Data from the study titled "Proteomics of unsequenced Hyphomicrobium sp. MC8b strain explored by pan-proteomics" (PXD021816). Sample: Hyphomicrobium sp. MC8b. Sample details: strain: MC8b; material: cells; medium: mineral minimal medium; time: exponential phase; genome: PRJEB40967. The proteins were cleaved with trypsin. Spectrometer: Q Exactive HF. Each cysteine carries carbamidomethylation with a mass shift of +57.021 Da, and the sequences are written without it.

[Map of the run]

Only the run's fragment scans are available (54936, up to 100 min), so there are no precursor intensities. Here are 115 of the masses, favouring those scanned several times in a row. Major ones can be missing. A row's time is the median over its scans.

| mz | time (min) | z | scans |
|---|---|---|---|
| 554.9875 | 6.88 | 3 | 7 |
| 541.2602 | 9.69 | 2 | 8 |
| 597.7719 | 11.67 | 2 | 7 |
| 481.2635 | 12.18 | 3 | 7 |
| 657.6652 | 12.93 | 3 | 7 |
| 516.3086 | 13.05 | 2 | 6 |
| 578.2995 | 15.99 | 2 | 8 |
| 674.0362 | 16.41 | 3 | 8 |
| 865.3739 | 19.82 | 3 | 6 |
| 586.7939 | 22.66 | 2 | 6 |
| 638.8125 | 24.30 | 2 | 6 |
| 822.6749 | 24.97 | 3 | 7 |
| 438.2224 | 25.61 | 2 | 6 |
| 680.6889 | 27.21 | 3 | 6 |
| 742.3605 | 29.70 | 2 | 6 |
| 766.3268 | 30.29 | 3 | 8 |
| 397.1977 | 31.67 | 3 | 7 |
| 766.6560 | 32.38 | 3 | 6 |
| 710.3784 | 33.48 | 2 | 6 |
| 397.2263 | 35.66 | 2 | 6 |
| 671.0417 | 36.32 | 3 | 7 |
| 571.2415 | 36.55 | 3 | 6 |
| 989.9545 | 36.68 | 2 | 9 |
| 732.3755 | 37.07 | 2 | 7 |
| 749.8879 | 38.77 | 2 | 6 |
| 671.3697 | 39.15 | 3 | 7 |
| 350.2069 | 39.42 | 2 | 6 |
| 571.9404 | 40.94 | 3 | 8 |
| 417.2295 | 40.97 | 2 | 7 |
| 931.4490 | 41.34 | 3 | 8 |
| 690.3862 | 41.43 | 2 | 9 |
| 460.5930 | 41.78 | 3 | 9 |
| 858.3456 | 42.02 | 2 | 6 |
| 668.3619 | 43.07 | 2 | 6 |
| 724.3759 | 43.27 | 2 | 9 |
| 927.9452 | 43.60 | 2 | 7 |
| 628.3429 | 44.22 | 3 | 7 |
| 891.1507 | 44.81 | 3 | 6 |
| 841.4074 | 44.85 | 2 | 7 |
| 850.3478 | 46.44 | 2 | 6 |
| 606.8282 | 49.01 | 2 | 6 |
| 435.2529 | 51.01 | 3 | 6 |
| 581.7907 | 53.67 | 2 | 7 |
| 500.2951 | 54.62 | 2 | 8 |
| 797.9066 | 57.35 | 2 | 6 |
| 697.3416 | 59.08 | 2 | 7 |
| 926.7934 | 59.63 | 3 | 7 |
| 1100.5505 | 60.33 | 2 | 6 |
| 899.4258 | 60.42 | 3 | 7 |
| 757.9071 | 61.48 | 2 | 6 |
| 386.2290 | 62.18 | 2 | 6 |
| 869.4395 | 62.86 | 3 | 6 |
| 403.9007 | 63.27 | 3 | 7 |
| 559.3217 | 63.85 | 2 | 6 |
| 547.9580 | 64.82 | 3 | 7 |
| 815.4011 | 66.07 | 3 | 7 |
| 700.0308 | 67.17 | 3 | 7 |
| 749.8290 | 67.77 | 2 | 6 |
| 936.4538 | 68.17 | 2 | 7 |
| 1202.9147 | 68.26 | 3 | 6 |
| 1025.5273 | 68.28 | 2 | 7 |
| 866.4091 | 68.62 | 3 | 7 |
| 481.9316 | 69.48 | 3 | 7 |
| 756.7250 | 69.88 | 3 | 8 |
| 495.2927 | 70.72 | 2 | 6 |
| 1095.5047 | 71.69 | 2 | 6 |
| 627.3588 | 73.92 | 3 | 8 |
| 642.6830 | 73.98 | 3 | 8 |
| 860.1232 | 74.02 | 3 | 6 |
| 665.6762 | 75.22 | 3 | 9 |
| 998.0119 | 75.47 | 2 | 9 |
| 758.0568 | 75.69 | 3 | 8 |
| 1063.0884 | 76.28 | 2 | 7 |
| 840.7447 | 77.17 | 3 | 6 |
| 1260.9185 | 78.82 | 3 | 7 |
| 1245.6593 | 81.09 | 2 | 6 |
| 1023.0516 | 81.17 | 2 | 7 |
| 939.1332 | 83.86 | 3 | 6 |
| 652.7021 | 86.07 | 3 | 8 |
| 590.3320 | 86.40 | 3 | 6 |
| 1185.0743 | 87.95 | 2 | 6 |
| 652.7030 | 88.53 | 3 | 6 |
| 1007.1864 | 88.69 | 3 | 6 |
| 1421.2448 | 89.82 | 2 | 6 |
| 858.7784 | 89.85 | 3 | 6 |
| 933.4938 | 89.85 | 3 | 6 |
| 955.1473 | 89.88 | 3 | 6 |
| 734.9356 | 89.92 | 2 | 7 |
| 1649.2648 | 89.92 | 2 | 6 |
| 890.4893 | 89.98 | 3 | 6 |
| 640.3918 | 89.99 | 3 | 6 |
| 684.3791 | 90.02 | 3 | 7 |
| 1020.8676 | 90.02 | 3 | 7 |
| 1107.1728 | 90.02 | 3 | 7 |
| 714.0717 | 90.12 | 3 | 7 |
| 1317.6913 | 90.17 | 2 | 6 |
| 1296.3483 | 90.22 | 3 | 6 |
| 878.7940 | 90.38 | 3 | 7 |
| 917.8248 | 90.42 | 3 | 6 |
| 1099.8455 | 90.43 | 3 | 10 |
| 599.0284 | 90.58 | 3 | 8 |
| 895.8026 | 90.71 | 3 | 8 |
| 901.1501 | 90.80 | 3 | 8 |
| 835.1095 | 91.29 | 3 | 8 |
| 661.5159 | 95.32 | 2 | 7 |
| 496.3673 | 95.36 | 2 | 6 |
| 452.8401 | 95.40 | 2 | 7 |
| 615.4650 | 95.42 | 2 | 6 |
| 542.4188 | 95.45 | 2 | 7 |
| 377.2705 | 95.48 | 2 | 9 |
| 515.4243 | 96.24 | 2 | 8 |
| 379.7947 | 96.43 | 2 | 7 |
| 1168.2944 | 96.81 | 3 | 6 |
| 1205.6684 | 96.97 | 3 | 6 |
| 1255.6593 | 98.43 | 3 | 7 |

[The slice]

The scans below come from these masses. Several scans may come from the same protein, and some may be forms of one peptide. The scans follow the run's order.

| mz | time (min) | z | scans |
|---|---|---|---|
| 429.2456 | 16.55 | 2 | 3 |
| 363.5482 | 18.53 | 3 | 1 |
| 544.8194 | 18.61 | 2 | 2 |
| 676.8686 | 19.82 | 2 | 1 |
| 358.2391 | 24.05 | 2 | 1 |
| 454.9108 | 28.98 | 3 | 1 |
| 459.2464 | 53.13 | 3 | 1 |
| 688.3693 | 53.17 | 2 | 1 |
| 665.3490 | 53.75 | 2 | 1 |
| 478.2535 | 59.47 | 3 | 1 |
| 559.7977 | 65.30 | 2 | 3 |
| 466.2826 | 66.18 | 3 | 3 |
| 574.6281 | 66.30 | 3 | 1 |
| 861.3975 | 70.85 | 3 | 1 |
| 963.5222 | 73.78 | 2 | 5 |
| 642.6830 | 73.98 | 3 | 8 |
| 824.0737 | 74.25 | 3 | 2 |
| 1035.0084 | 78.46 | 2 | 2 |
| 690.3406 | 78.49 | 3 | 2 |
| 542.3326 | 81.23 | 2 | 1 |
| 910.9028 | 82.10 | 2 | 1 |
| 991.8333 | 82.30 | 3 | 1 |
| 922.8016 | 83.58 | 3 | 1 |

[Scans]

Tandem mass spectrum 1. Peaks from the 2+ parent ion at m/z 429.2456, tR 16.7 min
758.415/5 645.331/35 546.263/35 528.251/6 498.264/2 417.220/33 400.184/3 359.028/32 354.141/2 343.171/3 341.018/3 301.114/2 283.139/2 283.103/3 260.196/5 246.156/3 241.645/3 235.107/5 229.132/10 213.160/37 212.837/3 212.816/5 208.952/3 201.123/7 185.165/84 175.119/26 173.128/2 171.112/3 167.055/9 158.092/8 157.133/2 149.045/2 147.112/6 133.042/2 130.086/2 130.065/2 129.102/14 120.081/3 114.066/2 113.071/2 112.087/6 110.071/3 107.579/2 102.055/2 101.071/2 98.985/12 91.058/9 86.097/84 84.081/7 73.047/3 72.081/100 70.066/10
Likeliest peptide: VLVEGNAR [firm]
Interpreted peaks: y1 175.119 | y2 246.156 | y4 417.220 | y5 546.263 | y6 645.331 | y7 758.415 | b2 213.160 | y1-17 158.092 | y2-17 229.132 | y3-17 343.171 | y5-18 528.251 | a2 185.165 | int(EGN-18) 283.103 | int(EGN) 301.114 | int(VEGN) 400.184 | immonium V 72.081 | immonium L/I 86.097 | immonium E 102.055 | immonium R-17 112.087

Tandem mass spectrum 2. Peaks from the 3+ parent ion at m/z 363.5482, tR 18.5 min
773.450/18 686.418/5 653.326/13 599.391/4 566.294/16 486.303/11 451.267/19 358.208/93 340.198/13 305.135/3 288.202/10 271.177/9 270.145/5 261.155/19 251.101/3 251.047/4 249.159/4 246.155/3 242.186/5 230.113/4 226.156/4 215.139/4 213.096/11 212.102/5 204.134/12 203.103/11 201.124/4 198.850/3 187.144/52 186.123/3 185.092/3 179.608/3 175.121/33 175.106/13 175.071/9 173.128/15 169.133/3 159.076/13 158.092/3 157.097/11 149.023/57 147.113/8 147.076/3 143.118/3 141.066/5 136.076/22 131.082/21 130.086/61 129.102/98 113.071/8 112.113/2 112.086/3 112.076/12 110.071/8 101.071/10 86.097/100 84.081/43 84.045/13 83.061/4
Likeliest peptide: TTISSLKPGGK [firm]
Interpreted peaks: y1 147.113 | y2 204.134 | y3 261.155 | y3(2+) 131.082 | y4 358.208 | y4(2+) 179.608 | y5 486.303 | y6 599.391 | y7 686.418 | y8 773.450 | b2 203.103 | y1-18 129.102 | y1-17 130.086 | y2-18 186.123 | y4-18 340.198 | b2-18 185.092 | a2 175.106 | int(PGG) 212.102 | immonium K-17 84.081 | immonium L/I 86.097

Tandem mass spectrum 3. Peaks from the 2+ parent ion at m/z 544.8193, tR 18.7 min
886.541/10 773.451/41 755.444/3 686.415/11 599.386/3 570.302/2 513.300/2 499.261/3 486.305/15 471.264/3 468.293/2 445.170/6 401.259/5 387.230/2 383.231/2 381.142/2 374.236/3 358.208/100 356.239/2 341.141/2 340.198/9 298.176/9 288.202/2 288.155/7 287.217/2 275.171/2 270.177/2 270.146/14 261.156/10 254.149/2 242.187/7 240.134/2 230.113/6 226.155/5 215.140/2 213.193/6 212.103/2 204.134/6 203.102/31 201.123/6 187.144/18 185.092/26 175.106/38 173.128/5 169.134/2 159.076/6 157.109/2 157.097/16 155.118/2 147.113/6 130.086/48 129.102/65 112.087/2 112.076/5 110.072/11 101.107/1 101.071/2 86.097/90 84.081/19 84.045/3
Same neutral mass as scan 2, at another charge and at about the same time. Recurring here: scan 2's y1, y2, y3, y4, y5, y6, y7 and y8.
Likeliest peptide: TTISSLKPGGK [firm]
Interpreted peaks: y1 147.113 | y2 204.134 | y3 261.156 | y4 358.208 | y5 486.305 | y6 599.386 | y7 686.415 | y8 773.451 | y8(2+) 387.230 | y9 886.541 | b2 203.102 | y1-18 129.102 | y1-17 130.086 | y4-18 340.198 | y8-18 755.444 | b2-18 185.092 | b3-18 298.176 | a2 175.106 | int(IS-28) 173.128 | int(TI-28) 187.144 | int(IS) 201.123 | int(PGG) 212.103 | int(TI) 215.140 | int(KP) 226.155 | int(LK) 242.187 | int(ISS-18) 270.146 | int(ISS) 288.155 | immonium K-17 84.081 | immonium L/I 86.097 | immonium K 101.107

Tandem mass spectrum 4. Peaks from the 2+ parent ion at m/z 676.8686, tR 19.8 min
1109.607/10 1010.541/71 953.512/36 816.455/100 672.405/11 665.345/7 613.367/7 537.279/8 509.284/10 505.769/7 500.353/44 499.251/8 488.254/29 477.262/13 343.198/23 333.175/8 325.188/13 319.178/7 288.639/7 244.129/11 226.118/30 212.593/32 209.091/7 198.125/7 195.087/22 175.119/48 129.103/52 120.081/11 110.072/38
Likeliest peptide: DKVGHGSGDLIVR [firm]
Interpreted peaks: y1 175.119 | y4 500.353 | y6 672.405 | y8 816.455 | y9 953.512 | y9(2+) 477.262 | y10 1010.541 | y10(2+) 505.769 | y11 1109.607 | b2 244.129 | b3 343.198 | b5 537.279 | b2-18 226.118 | b3-18 325.188 | a5 509.284 | int(GH) 195.087 | immonium H 110.072

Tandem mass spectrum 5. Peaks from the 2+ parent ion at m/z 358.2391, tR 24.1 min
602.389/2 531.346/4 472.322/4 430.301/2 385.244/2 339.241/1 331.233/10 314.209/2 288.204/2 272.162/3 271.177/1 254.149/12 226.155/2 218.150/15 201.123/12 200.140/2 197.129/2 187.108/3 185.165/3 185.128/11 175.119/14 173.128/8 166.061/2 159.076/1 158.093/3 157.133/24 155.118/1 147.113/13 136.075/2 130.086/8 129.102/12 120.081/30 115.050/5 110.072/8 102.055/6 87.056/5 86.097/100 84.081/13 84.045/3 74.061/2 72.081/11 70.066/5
Likeliest peptide: LATVIAK [firm]
Interpreted peaks: y1 147.113 | y2 218.150 | y3 331.233 | y4 430.301 | y5 531.346 | y6 602.389 | b2 185.128 | b4 385.244 | y1-18 129.102 | y1-17 130.086 | y2-18 200.140 | y2-17 201.123 | y3-17 314.209 | a2 157.133 | int(ATV-18) 254.149 | int(ATV) 272.162 | immonium V 72.081 | immonium T 74.061 | immonium K-17 84.081 | immonium L/I 86.097

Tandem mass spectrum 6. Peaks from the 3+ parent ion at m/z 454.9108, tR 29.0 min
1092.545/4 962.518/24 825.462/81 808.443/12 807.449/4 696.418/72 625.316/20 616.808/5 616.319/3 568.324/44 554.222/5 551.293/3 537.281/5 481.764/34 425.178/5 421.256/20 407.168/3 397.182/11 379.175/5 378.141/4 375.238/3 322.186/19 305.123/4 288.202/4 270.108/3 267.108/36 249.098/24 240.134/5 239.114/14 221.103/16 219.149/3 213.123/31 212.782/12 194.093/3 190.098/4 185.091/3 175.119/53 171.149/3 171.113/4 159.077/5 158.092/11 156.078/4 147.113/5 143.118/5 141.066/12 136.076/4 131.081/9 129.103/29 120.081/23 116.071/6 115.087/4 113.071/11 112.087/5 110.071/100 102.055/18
Likeliest peptide: IGTEHEKFVFR [firm]
Interpreted peaks: y1 175.119 | y2 322.186 | y3 421.256 | y4 568.324 | y5 696.418 | y6 825.462 | y7 962.518 | y7(2+) 481.764 | y10(2+) 625.316 | b2 171.113 | y1-17 158.092 | y4-17 551.293 | y6-18 807.449 | y8-18(2+) 537.281 | y10-18(2+) 616.319 | y10-17(2+) 616.808 | a2 143.118 | int(GT-28) 131.081 | int(GT-18) 141.066 | int(GT) 159.077 | int(EH-28) 239.114 | int(EH-18) 249.098 | int(EH) 267.108 | int(KFV) 375.238 | int(GTEH) 425.178 | immonium E 102.055 | immonium H 110.071 | immonium R-17 112.087 | immonium F 120.081

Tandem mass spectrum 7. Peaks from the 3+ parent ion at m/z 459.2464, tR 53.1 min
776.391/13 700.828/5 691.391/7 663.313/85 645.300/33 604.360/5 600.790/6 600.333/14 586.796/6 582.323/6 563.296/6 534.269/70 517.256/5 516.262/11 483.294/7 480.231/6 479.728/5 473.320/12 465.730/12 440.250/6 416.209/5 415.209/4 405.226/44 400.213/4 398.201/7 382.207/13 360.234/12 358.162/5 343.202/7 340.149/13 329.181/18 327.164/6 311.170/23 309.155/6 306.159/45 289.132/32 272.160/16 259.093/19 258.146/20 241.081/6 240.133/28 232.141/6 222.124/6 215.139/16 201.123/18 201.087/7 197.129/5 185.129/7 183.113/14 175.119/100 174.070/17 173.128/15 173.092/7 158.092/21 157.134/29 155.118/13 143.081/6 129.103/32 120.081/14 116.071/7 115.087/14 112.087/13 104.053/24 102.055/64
Likeliest peptide: EKSIAALEEVMR [firm]
Interpreted peaks: y1 175.119 | y2 306.159 | y3 405.226 | y4 534.269 | y5 663.313 | y6 776.391 | b2 258.146 | b3(2+) 173.092 | b6 600.333 | y1-17 158.092 | y2-17 289.132 | y4-18 516.262 | y5-18 645.300 | y7-18(2+) 415.209 | b2-18 240.133 | b3-18 327.164 | b4-18 440.250 | b6-18 582.323 | a1 102.055 | int(AA-28) 115.087 | int(AA) 143.081 | int(IA-28) 157.134 | int(SI-28) 173.128 | int(SI-18) 183.113 | int(IA) 185.129 | int(SI) 201.123 | int(EE-18) 241.081 | int(EE) 259.093 | int(SIA) 272.160 | int(EEV-18) 340.149 | int(EEV) 358.162 | immonium M 104.053 | immonium R-17 112.087

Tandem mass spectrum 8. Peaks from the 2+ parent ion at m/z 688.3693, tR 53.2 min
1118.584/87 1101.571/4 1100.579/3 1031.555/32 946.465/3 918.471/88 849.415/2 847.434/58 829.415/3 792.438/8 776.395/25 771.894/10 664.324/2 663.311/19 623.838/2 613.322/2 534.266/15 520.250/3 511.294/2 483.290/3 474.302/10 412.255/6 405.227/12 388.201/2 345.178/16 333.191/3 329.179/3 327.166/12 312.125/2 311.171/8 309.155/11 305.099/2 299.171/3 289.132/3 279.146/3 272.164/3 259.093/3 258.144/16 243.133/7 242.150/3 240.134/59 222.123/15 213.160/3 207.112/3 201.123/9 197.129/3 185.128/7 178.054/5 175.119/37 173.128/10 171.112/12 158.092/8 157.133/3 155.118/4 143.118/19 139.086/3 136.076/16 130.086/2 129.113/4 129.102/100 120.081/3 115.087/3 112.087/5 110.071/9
The same neutral mass as scan 7, at another charge and at about the same time. Recurring here: that scan's b2, y1, y3, y4, y5 and y6.
Likeliest peptide: EKSIAALEEVMR [firm]
Interpreted peaks: y1 175.119 | y3 405.227 | y4 534.266 | y5 663.311 | y6 776.395 | y7 847.434 | y8 918.471 | y9 1031.555 | y10 1118.584 | y11(2+) 623.838 | b2 258.144 | b3 345.178 | y1-17 158.092 | y2-17 289.132 | y3-17 388.201 | y7-18 829.415 | y10-18 1100.579 | b2-18 240.134 | b3-18 327.166 | int(IA-28) 157.133 | int(SI-28) 173.128 | int(IA) 185.128 | int(SI) 201.123 | int(LE) 243.133 | int(EE) 259.093 | immonium R-17 112.087 | immonium R 129.113

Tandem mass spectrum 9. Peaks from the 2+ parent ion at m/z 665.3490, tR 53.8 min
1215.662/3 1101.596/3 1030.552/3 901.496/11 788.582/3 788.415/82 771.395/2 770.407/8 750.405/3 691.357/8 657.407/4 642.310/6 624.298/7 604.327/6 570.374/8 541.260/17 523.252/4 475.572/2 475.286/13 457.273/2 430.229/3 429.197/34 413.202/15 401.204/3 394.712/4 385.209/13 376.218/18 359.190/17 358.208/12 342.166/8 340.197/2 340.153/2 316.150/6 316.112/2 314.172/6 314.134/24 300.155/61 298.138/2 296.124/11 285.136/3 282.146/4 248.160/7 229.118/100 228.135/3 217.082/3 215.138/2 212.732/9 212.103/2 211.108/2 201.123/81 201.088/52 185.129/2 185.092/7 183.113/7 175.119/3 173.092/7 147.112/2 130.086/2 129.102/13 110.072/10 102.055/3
Likeliest peptide: DLAEIP(ox)AEVQTK [tentative]
Interpreted peaks: y1 147.112 | y2 248.160 | y3 376.218 | y4 475.286 | y5 604.327 | y7 788.415 | y7(2+) 394.712 | y8 901.496 | y9 1030.552 | b2 229.118 | b3 300.155 | b4 429.197 | y1-18 129.102 | y1-17 130.086 | y3-18 358.208 | y3-17 359.190 | y4-18 457.273 | y7-18 770.407 | y7-17 771.395 | b2-18 211.108 | b3-18 282.146 | a2 201.123 | a4 401.204 | int(AE-28) 173.092 | int(P(ox)A) 185.092 | int(LA) 185.129 | int(AE) 201.088 | int(VQ) 228.135 | int(P(ox)AE-18) 296.124 | int(P(ox)AE) 314.134 | int(LAE) 314.172 | int(P(ox)AEV) 413.202 | int(P(ox)AEVQ) 541.260 | int(P(ox)AEVQT) 642.310 | immonium E 102.055

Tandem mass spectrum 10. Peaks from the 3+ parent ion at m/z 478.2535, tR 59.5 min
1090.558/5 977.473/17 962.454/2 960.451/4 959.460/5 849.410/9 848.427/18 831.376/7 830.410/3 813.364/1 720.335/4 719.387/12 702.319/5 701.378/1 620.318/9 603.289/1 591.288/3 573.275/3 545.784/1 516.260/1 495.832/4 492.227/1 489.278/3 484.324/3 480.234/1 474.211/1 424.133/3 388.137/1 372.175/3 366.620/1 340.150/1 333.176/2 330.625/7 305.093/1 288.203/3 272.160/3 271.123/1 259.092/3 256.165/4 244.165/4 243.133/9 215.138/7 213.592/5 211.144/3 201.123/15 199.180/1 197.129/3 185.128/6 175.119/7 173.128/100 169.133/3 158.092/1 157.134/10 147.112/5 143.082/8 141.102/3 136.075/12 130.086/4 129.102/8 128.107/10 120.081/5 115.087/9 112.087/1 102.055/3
Likeliest peptide: SIAALEEVMRADK [firm]
Interpreted peaks: y1 147.112 | y3 333.176 | y4 489.278 | y5 620.318 | y6 719.387 | y7 848.427 | y8 977.473 | y9 1090.558 | y9(2+) 545.784 | b2 201.123 | b3 272.160 | y1-18 129.102 | y1-17 130.086 | y5-17 603.289 | y6-18 701.378 | y8-18 959.460 | y8-17 960.451 | y8-18(2+) 480.234 | a2 173.128 | a3 244.165 | int(AA-28) 115.087 | int(AA) 143.082 | int(IA-28) 157.134 | int(IA) 185.128 | int(LE-28) 215.138 | int(LE) 243.133 | int(IAA) 256.165 | int(EE) 259.092 | int(LEE) 372.175 | int(MRAD) 474.211 | int(EVMR) 516.260 | immonium E 102.055 | immonium R-17 112.087

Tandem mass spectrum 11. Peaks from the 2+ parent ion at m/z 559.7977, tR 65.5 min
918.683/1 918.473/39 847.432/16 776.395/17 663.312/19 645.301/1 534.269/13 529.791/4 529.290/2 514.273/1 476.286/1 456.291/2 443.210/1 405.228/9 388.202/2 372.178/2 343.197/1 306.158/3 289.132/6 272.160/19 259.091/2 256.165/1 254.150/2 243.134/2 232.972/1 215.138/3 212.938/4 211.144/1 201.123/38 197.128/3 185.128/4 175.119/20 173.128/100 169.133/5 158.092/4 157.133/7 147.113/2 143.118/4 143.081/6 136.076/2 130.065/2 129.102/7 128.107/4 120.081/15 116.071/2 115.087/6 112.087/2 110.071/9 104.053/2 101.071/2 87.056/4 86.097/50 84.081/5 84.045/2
Against scan 7, this peptide measures about 257.14 Da lighter. The peaks in common include scan 7's y1, y2, y3, y4, y5 and y6. Shifted by that mass: that scan's b6 to 343.197 (b4 here).
Likeliest peptide: SIAALEEVMR [firm]
Interpreted peaks: y1 175.119 | y2 306.158 | y3 405.228 | y4 534.269 | y5 663.312 | y6 776.395 | y7 847.432 | y8 918.473 | b2 201.123 | b3 272.160 | b4 343.197 | y1-17 158.092 | y2-17 289.132 | y3-17 388.202 | y5-18 645.301 | b3-18 254.150 | a2 173.128 | int(AA-28) 115.087 | int(AA) 143.081 | int(IA-28) 157.133 | int(IA) 185.128 | int(LE-28) 215.138 | int(LE) 243.134 | int(IAA) 256.165 | int(EE) 259.091 | int(LEE) 372.178 | int(ALEE) 443.210 | immonium E-18 84.045 | immonium L/I 86.097 | immonium M 104.053 | immonium R-17 112.087

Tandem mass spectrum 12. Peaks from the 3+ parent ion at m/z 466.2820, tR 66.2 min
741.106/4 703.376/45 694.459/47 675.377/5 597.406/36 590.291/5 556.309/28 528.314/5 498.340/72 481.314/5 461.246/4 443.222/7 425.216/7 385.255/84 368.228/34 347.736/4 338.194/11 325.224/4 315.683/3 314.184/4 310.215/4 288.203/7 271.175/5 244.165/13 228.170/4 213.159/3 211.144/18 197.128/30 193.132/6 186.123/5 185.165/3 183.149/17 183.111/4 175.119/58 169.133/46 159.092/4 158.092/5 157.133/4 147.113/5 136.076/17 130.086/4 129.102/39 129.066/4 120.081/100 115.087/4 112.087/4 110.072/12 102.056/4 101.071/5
Likeliest peptide: AGGKELFPVLPLR [firm]
Interpreted peaks: y1 175.119 | y2 288.203 | y3 385.255 | y3(2+) 193.132 | y4 498.340 | y5 597.406 | y6 694.459 | y6(2+) 347.736 | b2 129.066 | b4 314.184 | b5 443.222 | b6 556.309 | b7 703.376 | y2-17 271.175 | y3-17 368.228 | y4-17 481.314 | b5-18 425.216 | a2 101.071 | a3 158.092 | a6 528.314 | a7 675.377 | int(PV-28) 169.133 | int(LP-28) 183.149 | int(VL-28) 185.165 | int(GK) 186.123 | int(PV) 197.128 | int(LP) 211.144 | int(VL) 213.159 | int(PVL) 310.215 | immonium E 102.056 | immonium R-17 112.087 | immonium F 120.081

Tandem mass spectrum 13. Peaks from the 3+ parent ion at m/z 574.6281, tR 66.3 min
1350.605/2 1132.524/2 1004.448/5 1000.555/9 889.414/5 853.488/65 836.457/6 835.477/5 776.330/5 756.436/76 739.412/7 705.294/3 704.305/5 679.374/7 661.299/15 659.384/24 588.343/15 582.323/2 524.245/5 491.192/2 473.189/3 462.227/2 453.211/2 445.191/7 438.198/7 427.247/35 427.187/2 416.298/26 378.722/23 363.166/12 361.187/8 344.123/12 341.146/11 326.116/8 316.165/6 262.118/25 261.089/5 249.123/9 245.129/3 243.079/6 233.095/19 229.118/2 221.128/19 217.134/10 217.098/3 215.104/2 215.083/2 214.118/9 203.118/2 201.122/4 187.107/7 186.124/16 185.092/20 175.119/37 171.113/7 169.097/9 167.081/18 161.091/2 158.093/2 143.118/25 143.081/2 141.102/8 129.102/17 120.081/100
Likeliest peptide: EM(ox)TFEVLPPAGDIKR at M+3 [fair]
Interpreted peaks: y1 175.119 | y3 416.298 | y5 588.343 | y6 659.384 | y7 756.436 | y7(2+) 378.722 | y8 853.488 | y8(2+) 427.247 | y1-17 158.093 | y7-17 739.412 | y8-18 835.477 | y8-17 836.457 | int(PA-28) 141.102 | int(PA) 169.097 | int(EV-28) 201.122 | int(TF-28) 221.128 | int(EV) 229.118 | int(TF) 249.123 | int(PAGD) 341.146 | int(PPAGD) 438.198 | int(PAGDIK) 582.323 | immonium F 120.081

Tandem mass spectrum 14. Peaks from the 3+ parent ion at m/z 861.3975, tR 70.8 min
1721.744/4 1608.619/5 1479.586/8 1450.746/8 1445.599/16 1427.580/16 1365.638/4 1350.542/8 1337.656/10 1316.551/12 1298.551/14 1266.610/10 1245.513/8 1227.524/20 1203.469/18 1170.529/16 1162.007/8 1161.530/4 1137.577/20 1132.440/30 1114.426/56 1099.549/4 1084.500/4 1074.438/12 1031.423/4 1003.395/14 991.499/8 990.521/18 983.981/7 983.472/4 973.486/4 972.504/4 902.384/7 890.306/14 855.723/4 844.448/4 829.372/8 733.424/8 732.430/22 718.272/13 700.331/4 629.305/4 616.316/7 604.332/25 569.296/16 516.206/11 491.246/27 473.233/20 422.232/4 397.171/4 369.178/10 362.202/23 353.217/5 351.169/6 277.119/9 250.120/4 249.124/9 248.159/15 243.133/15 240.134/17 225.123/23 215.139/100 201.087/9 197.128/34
Likeliest peptide: ELGDSDERDDIAEFEEKIENTK [firm]
Interpreted peaks: y2 248.159 | y3 362.202 | y4 491.246 | y5 604.332 | y6 732.430 | y8 990.521 | y9 1137.577 | y9(2+) 569.296 | y10 1266.610 | y11 1337.656 | y12 1450.746 | y16(2+) 983.472 | y18(2+) 1084.500 | y20(2+) 1170.529 | b2 243.133 | b8 902.384 | b10 1132.440 | b11 1245.513 | b12 1316.551 | b13 1445.599 | b15 1721.744 | y4-18 473.233 | y7-17 844.448 | y7-18(2+) 422.232 | y8-18 972.504 | y8-17 973.486 | y20-18(2+) 1161.530 | y20-17(2+) 1162.007 | b2-18 225.123 | b4-18 397.171 | b10-18 1114.426 | b11-18 1227.524 | b12-18 1298.551 | b13-18 1427.580 | a2 215.139 | parent-17(3+) 855.723 | int(AE) 201.087 | int(EF-28) 249.124 | int(EF) 277.119 | int(DERD) 516.206 | y16(2+) M+1 983.981

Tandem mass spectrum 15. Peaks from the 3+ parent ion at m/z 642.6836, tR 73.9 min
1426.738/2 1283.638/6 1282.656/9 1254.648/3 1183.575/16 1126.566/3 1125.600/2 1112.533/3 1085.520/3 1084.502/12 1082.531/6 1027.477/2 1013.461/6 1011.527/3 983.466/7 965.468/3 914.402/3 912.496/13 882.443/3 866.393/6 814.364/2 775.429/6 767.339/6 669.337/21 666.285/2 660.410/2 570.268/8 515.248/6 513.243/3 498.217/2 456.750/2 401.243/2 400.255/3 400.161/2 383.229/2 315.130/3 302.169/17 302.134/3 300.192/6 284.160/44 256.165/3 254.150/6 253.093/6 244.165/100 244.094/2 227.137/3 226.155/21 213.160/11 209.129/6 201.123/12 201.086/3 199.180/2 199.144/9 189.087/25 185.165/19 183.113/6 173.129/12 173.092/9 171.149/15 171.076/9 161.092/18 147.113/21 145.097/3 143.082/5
Likeliest peptide: TSIVVTAENVHDFLGVPK [firm]
Interpreted peaks: y1 147.113 | y2 244.165 | y4 400.255 | y6 660.410 | y7 775.429 | y8 912.496 | y8(2+) 456.750 | y10 1125.600 | y11 1254.648 | y13 1426.738 | b2 189.087 | b3 302.169 | b4 401.243 | y2-18 226.155 | y2-17 227.137 | b2-18 171.076 | b3-18 284.160 | b4-18 383.229 | a2 161.092 | int(TA-28) 145.097 | int(VV-28) 171.149 | int(TA) 173.092 | int(SI-28) 173.129 | int(SI-18) 183.113 | int(IV-28) 185.165 | int(VV) 199.144 | int(AE) 201.086 | int(SI) 201.123 | int(IV) 213.160 | int(EN) 244.094 | int(HD) 253.093 | int(GVP) 254.150 | int(SIV) 300.192 | int(TAE) 302.134 | int(AEN) 315.130 | int(HDF) 400.161 | int(HDFL) 513.243

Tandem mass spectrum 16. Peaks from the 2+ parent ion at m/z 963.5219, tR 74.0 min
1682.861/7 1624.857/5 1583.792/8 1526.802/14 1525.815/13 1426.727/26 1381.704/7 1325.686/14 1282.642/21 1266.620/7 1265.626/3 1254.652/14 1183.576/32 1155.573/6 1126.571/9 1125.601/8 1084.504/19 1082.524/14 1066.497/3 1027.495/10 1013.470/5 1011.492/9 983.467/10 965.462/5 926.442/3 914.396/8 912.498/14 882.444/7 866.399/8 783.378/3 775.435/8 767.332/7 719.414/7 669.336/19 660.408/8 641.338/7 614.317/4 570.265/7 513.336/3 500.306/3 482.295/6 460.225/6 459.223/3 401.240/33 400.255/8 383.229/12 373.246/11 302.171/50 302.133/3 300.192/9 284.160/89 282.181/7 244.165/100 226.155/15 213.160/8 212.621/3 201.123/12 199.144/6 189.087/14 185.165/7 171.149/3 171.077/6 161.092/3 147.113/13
The same neutral mass as scan 15, in a different charge state and at about the same time. Shared peaks include scan 15's y2, y4, y6, y7, y8, y10, y11 and y13.
Likeliest peptide: TSIVVTAENVHDFLGVPK [firm]
Interpreted peaks: y1 147.113 | y2 244.165 | y4 400.255 | y5 513.336 | y6 660.408 | y7 775.435 | y8 912.498 | y10 1125.601 | y11 1254.652 | y12 1325.686 | y13 1426.727 | y14 1525.815 | y15 1624.857 | b2 189.087 | b3 302.171 | b4 401.240 | b5 500.306 | b12 1266.620 | b14 1526.802 | b15 1583.792 | b16 1682.861 | y2-18 226.155 | b2-18 171.077 | b3-18 284.160 | b4-18 383.229 | b5-18 482.295 | a2 161.092 | a4 373.246 | int(VV-28) 171.149 | int(IV-28) 185.165 | int(VV) 199.144 | int(SI) 201.123 | int(IV) 213.160 | int(SIV-18) 282.181 | int(SIV) 300.192 | int(TAE) 302.133

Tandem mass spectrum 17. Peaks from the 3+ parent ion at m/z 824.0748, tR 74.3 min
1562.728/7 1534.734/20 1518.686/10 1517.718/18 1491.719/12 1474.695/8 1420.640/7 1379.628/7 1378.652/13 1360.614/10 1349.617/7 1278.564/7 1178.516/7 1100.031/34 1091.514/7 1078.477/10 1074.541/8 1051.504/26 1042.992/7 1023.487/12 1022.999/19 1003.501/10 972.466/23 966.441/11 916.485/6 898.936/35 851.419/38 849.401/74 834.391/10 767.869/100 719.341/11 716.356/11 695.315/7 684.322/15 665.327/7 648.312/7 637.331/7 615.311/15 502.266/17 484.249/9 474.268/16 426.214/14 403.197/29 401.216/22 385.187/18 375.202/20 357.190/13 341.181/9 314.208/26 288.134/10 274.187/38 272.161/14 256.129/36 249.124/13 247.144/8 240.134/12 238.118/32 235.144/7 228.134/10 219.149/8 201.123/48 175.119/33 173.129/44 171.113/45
Likeliest peptide: AVN(deam)PGIFVHPAATVEDMYRPER [good]
Interpreted peaks: y1 175.119 | y3 401.216 | y6 851.419 | y6(2+) 426.214 | y7 966.441 | y10(2+) 648.312 | y12(2+) 719.341 | y13 1534.734 | y13(2+) 767.869 | b2 171.113 | y6-17 834.391 | y11-17 1349.617 | y13-17 1517.718 | int(PAA) 240.134 | int(ATV) 272.161 | int(PAAT) 341.181

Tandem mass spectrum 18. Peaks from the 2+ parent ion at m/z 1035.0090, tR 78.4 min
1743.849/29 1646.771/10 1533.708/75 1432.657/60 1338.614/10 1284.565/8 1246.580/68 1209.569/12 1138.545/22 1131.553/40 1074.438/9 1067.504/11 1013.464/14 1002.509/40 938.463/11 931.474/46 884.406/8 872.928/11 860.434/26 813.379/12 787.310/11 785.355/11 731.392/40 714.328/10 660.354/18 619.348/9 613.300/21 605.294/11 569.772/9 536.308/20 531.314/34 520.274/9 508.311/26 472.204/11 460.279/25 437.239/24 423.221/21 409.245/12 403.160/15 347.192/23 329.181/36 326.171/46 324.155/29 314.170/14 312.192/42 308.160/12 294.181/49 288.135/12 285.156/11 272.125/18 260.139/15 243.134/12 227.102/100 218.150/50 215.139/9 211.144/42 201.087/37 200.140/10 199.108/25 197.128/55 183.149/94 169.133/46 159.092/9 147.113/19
Likeliest peptide: VPEPITWDEAAEAEALEAK [firm]
Interpreted peaks: y1 147.113 | y2 218.150 | y3 347.192 | y4 460.279 | y5 531.314 | y6 660.354 | y7 731.392 | y8 860.434 | y9 931.474 | y10 1002.509 | y11 1131.553 | y12 1246.580 | y13 1432.657 | y14 1533.708 | y16 1743.849 | b2 197.128 | b3 326.171 | b4 423.221 | b5 536.308 | b8 938.463 | b9 1067.504 | b10 1138.545 | b11 1209.569 | b12 1338.614 | y2-18 200.140 | y3-18 329.181 | b3-18 308.160 | b6-18 619.348 | a2 169.133 | a5 508.311 | int(PI-28) 183.149 | int(PE-28) 199.108 | int(EA) 201.087 | int(PI) 211.144 | int(IT) 215.139 | int(PE) 227.102 | int(LE) 243.134 | int(TW-28) 260.139 | int(EAA) 272.125 | int(TW) 288.135 | int(PIT-18) 294.181 | int(PIT) 312.192 | int(EAL) 314.170 | int(PEP) 324.155 | int(TWD) 403.160 | int(PEPI) 437.239 | int(PITWD) 613.300 | immonium W 159.092

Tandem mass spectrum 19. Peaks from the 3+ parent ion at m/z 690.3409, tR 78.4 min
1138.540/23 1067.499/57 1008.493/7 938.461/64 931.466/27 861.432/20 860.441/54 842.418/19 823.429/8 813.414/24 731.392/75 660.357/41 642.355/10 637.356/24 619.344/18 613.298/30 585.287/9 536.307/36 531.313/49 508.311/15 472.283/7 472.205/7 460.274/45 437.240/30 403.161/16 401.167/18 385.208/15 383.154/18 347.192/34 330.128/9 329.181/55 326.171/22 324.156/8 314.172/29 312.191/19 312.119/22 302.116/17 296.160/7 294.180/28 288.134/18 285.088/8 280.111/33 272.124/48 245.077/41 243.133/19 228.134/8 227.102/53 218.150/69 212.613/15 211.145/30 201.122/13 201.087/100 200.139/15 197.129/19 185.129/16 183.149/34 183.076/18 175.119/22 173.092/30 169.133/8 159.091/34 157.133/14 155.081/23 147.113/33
The same neutral mass as scan 18, at another charge and at about the same time. The peaks in common include that scan's y2, y3, y4, y5, y6, y7, y8 and y9.
Likeliest peptide: VPEPITWDEAAEAEALEAK [good]
Interpreted peaks: y1 147.113 | y2 218.150 | y3 347.192 | y4 460.274 | y5 531.313 | y6 660.357 | y7 731.392 | y8 860.441 | y9 931.466 | b2 197.129 | b3 326.171 | b5 536.307 | b6 637.356 | b7 823.429 | b8 938.461 | b9 1067.499 | b10 1138.540 | y2-18 200.139 | y2-17 201.122 | y3-18 329.181 | y8-18 842.418 | b6-18 619.344 | a2 169.133 | a5 508.311 | int(AL-28) 157.133 | int(EA-28) 173.092 | int(EA-18) 183.076 | int(PI-28) 183.149 | int(AL) 185.129 | int(EA) 201.087 | int(PI) 211.145 | int(PE) 227.102 | int(LE) 243.133 | int(DE) 245.077 | int(EAA) 272.124 | int(TW) 288.134 | int(PIT-18) 294.180 | int(EAL-18) 296.160 | int(WD) 302.116 | int(EAE-18) 312.119 | int(PIT) 312.191 | int(EAL) 314.172 | int(PEP) 324.156 | int(EAE) 330.128 | int(AEAL) 385.208 | int(EAAE) 401.167 | int(TWD) 403.161 | int(PEPI) 437.240 | int(PITWD) 613.298 | immonium W 159.091

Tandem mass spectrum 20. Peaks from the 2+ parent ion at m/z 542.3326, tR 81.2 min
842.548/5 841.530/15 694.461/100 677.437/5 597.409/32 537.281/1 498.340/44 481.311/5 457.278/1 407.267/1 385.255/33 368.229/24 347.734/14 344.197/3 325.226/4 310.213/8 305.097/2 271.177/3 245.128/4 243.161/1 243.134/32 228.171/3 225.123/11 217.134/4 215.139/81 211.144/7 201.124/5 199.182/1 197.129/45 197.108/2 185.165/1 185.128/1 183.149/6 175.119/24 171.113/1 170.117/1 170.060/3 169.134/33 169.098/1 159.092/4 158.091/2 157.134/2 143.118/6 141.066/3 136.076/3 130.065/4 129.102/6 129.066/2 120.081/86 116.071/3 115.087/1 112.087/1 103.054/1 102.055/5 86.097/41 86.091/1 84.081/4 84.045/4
Compared with scan 12, the neutral mass is about 313.17 Da lighter. Shared peaks include scan 12's y1, y3, y4, y5, y6 and y6(2+). Moved by the same mass: scan 12's b6 to 243.134 (b2 here).
Likeliest peptide: ELFPVLPLR [firm]
Interpreted peaks: y1 175.119 | y3 385.255 | y4 498.340 | y5 597.409 | y6 694.461 | y6(2+) 347.734 | y7 841.530 | b2 243.134 | y1-17 158.091 | y2-17 271.177 | y3-17 368.229 | y4-17 481.311 | y6-17 677.437 | b2-18 225.123 | a1 102.055 | a2 215.139 | int(PV-28) 169.134 | int(LP-28) 183.149 | int(PV) 197.129 | int(LP) 211.144 | int(FP-28) 217.134 | int(FP) 245.128 | int(PVL) 310.213 | int(FPV) 344.197 | int(PVLP) 407.267 | int(LFPV) 457.278 | immonium E-18 84.045 | immonium L/I 86.097 | immonium R-17 112.087 | immonium F 120.081

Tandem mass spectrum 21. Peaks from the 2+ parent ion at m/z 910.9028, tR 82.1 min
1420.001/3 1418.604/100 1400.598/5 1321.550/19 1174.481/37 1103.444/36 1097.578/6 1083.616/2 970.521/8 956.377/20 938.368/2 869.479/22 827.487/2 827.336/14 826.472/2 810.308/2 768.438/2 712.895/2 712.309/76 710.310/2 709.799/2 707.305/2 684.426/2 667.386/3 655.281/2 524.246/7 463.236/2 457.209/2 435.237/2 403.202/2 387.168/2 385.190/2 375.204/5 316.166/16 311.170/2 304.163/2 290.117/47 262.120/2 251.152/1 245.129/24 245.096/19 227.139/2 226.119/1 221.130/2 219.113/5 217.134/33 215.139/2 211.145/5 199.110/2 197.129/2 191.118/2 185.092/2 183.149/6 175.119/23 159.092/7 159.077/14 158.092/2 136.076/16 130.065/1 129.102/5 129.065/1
Likeliest peptide: TGMLPFAFEDGMGYER [firm]
Interpreted peaks: y1 175.119 | y2 304.163 | y4 524.246 | y5 655.281 | y6 712.309 | y7 827.336 | y8 956.377 | y9 1103.444 | y10 1174.481 | y11 1321.550 | y12 1418.604 | y12(2+) 709.799 | b2 159.077 | b3 290.117 | b4 403.202 | y1-17 158.092 | y7-17 810.308 | y8-18 938.368 | y12-18 1400.598 | b4-18 385.190 | a3 262.120 | a4 375.204 | int(LP-28) 183.149 | int(FA-28) 191.118 | int(LP) 211.145 | int(PF-28) 217.134 | int(FA) 219.113 | int(PF) 245.129 | int(PFA) 316.166 | int(PFAF) 463.236 | int(PFAFED) 707.305 | immonium Y 136.076

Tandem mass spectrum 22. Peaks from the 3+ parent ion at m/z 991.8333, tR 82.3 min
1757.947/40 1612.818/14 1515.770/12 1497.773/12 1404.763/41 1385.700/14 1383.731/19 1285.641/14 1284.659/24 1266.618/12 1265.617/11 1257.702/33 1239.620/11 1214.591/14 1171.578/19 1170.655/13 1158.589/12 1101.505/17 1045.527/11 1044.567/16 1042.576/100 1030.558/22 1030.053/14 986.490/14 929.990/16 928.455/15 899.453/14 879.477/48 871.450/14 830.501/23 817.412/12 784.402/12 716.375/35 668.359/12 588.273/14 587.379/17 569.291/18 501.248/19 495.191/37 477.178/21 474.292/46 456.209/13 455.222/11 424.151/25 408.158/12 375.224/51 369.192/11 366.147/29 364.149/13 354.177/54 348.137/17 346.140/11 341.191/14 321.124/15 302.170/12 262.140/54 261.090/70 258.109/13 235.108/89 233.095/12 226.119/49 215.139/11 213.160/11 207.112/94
Likeliest peptide: SFMEYAWSLTPQQFSKPDGSVIVIDK [firm]
Interpreted peaks: y2 262.140 | y3 375.224 | y4 474.292 | y5 587.379 | y8 830.501 | y10 1042.576 | y12 1257.702 | y13 1404.763 | y16 1757.947 | y16(2+) 879.477 | y17(2+) 929.990 | y19(2+) 1030.053 | b2 235.108 | b3 366.147 | b4 495.191 | b3-18 348.137 | b4-18 477.178 | a2 207.112 | int(VI) 213.160 | int(LT) 215.139 | int(PQ) 226.119 | int(ME-28) 233.095 | int(ME) 261.090 | int(SLT) 302.170 | int(EYA-18) 346.140 | int(PQQ) 354.177 | int(EYA) 364.149 | int(FME) 408.158 | int(MEY) 424.151 | int(TPQQ) 455.222 | int(PDGSV) 456.209 | int(PQQF) 501.248 | int(PDGSVI) 569.291 | int(PQQFS) 588.273 | int(PQQFSK) 716.375 | y19(2+) M+1 1030.558

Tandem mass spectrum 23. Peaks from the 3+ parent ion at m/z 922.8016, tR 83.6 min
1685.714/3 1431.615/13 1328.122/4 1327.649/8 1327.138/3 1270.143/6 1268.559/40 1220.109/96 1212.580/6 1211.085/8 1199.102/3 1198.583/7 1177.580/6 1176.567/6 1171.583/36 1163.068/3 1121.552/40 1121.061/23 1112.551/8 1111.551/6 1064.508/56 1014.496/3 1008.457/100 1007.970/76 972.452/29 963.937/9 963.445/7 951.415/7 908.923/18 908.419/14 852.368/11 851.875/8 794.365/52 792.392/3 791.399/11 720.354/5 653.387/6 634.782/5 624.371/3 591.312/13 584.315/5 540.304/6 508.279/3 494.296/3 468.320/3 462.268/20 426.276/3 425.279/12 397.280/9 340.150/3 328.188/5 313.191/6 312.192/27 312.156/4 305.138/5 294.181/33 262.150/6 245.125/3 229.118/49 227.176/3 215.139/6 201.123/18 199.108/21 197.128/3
Likeliest peptide: LDVPTLLAQLDRYPYGCAEQ(deam)TVSR [firm]
Interpreted peaks: y2 262.150 | y4 462.268 | y5 591.312 | y6 720.354 | y7 791.399 | y8 951.415 | y9 1008.457 | y11 1268.559 | y11(2+) 634.782 | y12 1431.615 | y13(2+) 794.365 | y14(2+) 851.875 | y15(2+) 908.419 | y16(2+) 972.452 | y17(2+) 1007.970 | y18(2+) 1064.508 | y19(2+) 1121.061 | y20(2+) 1171.583 | y21(2+) 1220.109 | y23(2+) 1327.138 | b2 229.118 | b3 328.188 | y2-17 245.125 | y14-17 1685.714 | y16-18(2+) 963.445 | y16-17(2+) 963.937 | y19-17(2+) 1112.551 | y20-17(2+) 1163.068 | y21-18(2+) 1211.085 | b5-18 508.279 | a2 201.123 | int(VP) 197.128 | int(PT) 199.108 | int(TL) 215.139 | int(LL) 227.176 | int(PTL-18) 294.181 | int(DVP) 312.156 | int(PTL) 312.192 | int(PTLL) 425.279 | int(PTLLAQ) 624.371 | y15(2+) M+1 908.923 | y23(2+) M+1 1327.649

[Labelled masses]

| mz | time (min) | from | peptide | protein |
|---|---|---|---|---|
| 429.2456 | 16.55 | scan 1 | VLVEGNAR | a variant or close relative of lon |
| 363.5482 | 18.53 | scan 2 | TTISSLKPGGK | Alpha-2-macroglobulin (A0A1I7MTJ3) |
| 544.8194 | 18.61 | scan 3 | TTISSLKPGGK | Alpha-2-macroglobulin (A0A1I7MTJ3) |
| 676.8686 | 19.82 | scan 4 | DKVGHGSGDLIVR | Alpha-2-macroglobulin (A0A1I7MTJ3) |
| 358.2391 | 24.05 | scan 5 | LATVIAK | Alpha-2-macroglobulin (A0A1I7MTJ3) |
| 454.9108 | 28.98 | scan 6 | IGTEHEKFVFR | Glutamate--cysteine ligase (A0A1I7NLH9) |
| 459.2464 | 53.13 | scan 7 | EKSIAALEEVMR | lon |
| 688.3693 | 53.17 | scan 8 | EKSIAALEEVMR | lon |
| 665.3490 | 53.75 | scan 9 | DLAEIP(ox)AEVQTK (uncertain) | a variant or close relative of lon, if the peptide is right |
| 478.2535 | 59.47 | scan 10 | SIAALEEVMRADK | lon |
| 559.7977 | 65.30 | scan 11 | SIAALEEVMR | lon |
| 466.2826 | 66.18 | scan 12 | AGGKELFPVLPLR | a variant or close relative of lon |
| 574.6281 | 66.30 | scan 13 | EM(ox)TFEVLPPAGDIKR at M+3 (uncertain) | Alpha-2-macroglobulin (A0A1I7MTJ3), if the peptide is right |
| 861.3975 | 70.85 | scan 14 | ELGDSDERDDIAEFEEKIENTK | a variant or close relative of lon |
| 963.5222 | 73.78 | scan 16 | TSIVVTAENVHDFLGVPK | a variant or close relative of lon |
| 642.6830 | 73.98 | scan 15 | TSIVVTAENVHDFLGVPK | a variant or close relative of lon |
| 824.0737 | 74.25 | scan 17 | AVN(deam)PGIFVHPAATVEDMYRPER | Alpha-2-macroglobulin (A0A1I7MTJ3) |
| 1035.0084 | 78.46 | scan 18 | VPEPITWDEAAEAEALEAK | a variant or close relative of lon |
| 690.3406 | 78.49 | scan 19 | VPEPITWDEAAEAEALEAK | a variant or close relative of lon |
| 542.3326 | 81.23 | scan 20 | ELFPVLPLR | lon |
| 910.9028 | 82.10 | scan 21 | TGMLPFAFEDGMGYER | Glutamate--cysteine ligase (A0A1I7NLH9) |
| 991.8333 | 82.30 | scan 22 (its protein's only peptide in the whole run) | SFMEYAWSLTPQQFSKPDGSVIVIDK | Uncharacterized protein (A0A1I7N383) (rests on one peptide) |
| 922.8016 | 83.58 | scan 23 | LDVPTLLAQLDRYPYGCAEQ(deam)TVSR | Alpha-2-macroglobulin (A0A1I7MTJ3) |

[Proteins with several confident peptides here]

- Scans 1, 7, 8, 10, 11, 12, 14, 15, 16, 18, 19 and 20: 9 peptides of Lon protease (lon, N0BBD3, Hyphomicrobium denitrificans) or of its close relatives. Scan 9 may belong here too.
- Scans 2, 3, 4, 5, 17 and 23: 5 peptides of Alpha-2-macroglobulin (SAMN04488557_0061, A0A1I7MTJ3, Hyphomicrobium facile). These scans cover residues 1112-1124, 1237-1247, 1275-1298, 1501-1507 and 1751-1772 of its 1787 residues. Scan 13 may belong here too.
- Scans 6 and 21: 2 peptides of Glutamate--cysteine ligase (SAMN04488557_2592, A0A1I7NLH9, Hyphomicrobium facile). These scans cover residues 35-45 and 244-259 of its 460 residues.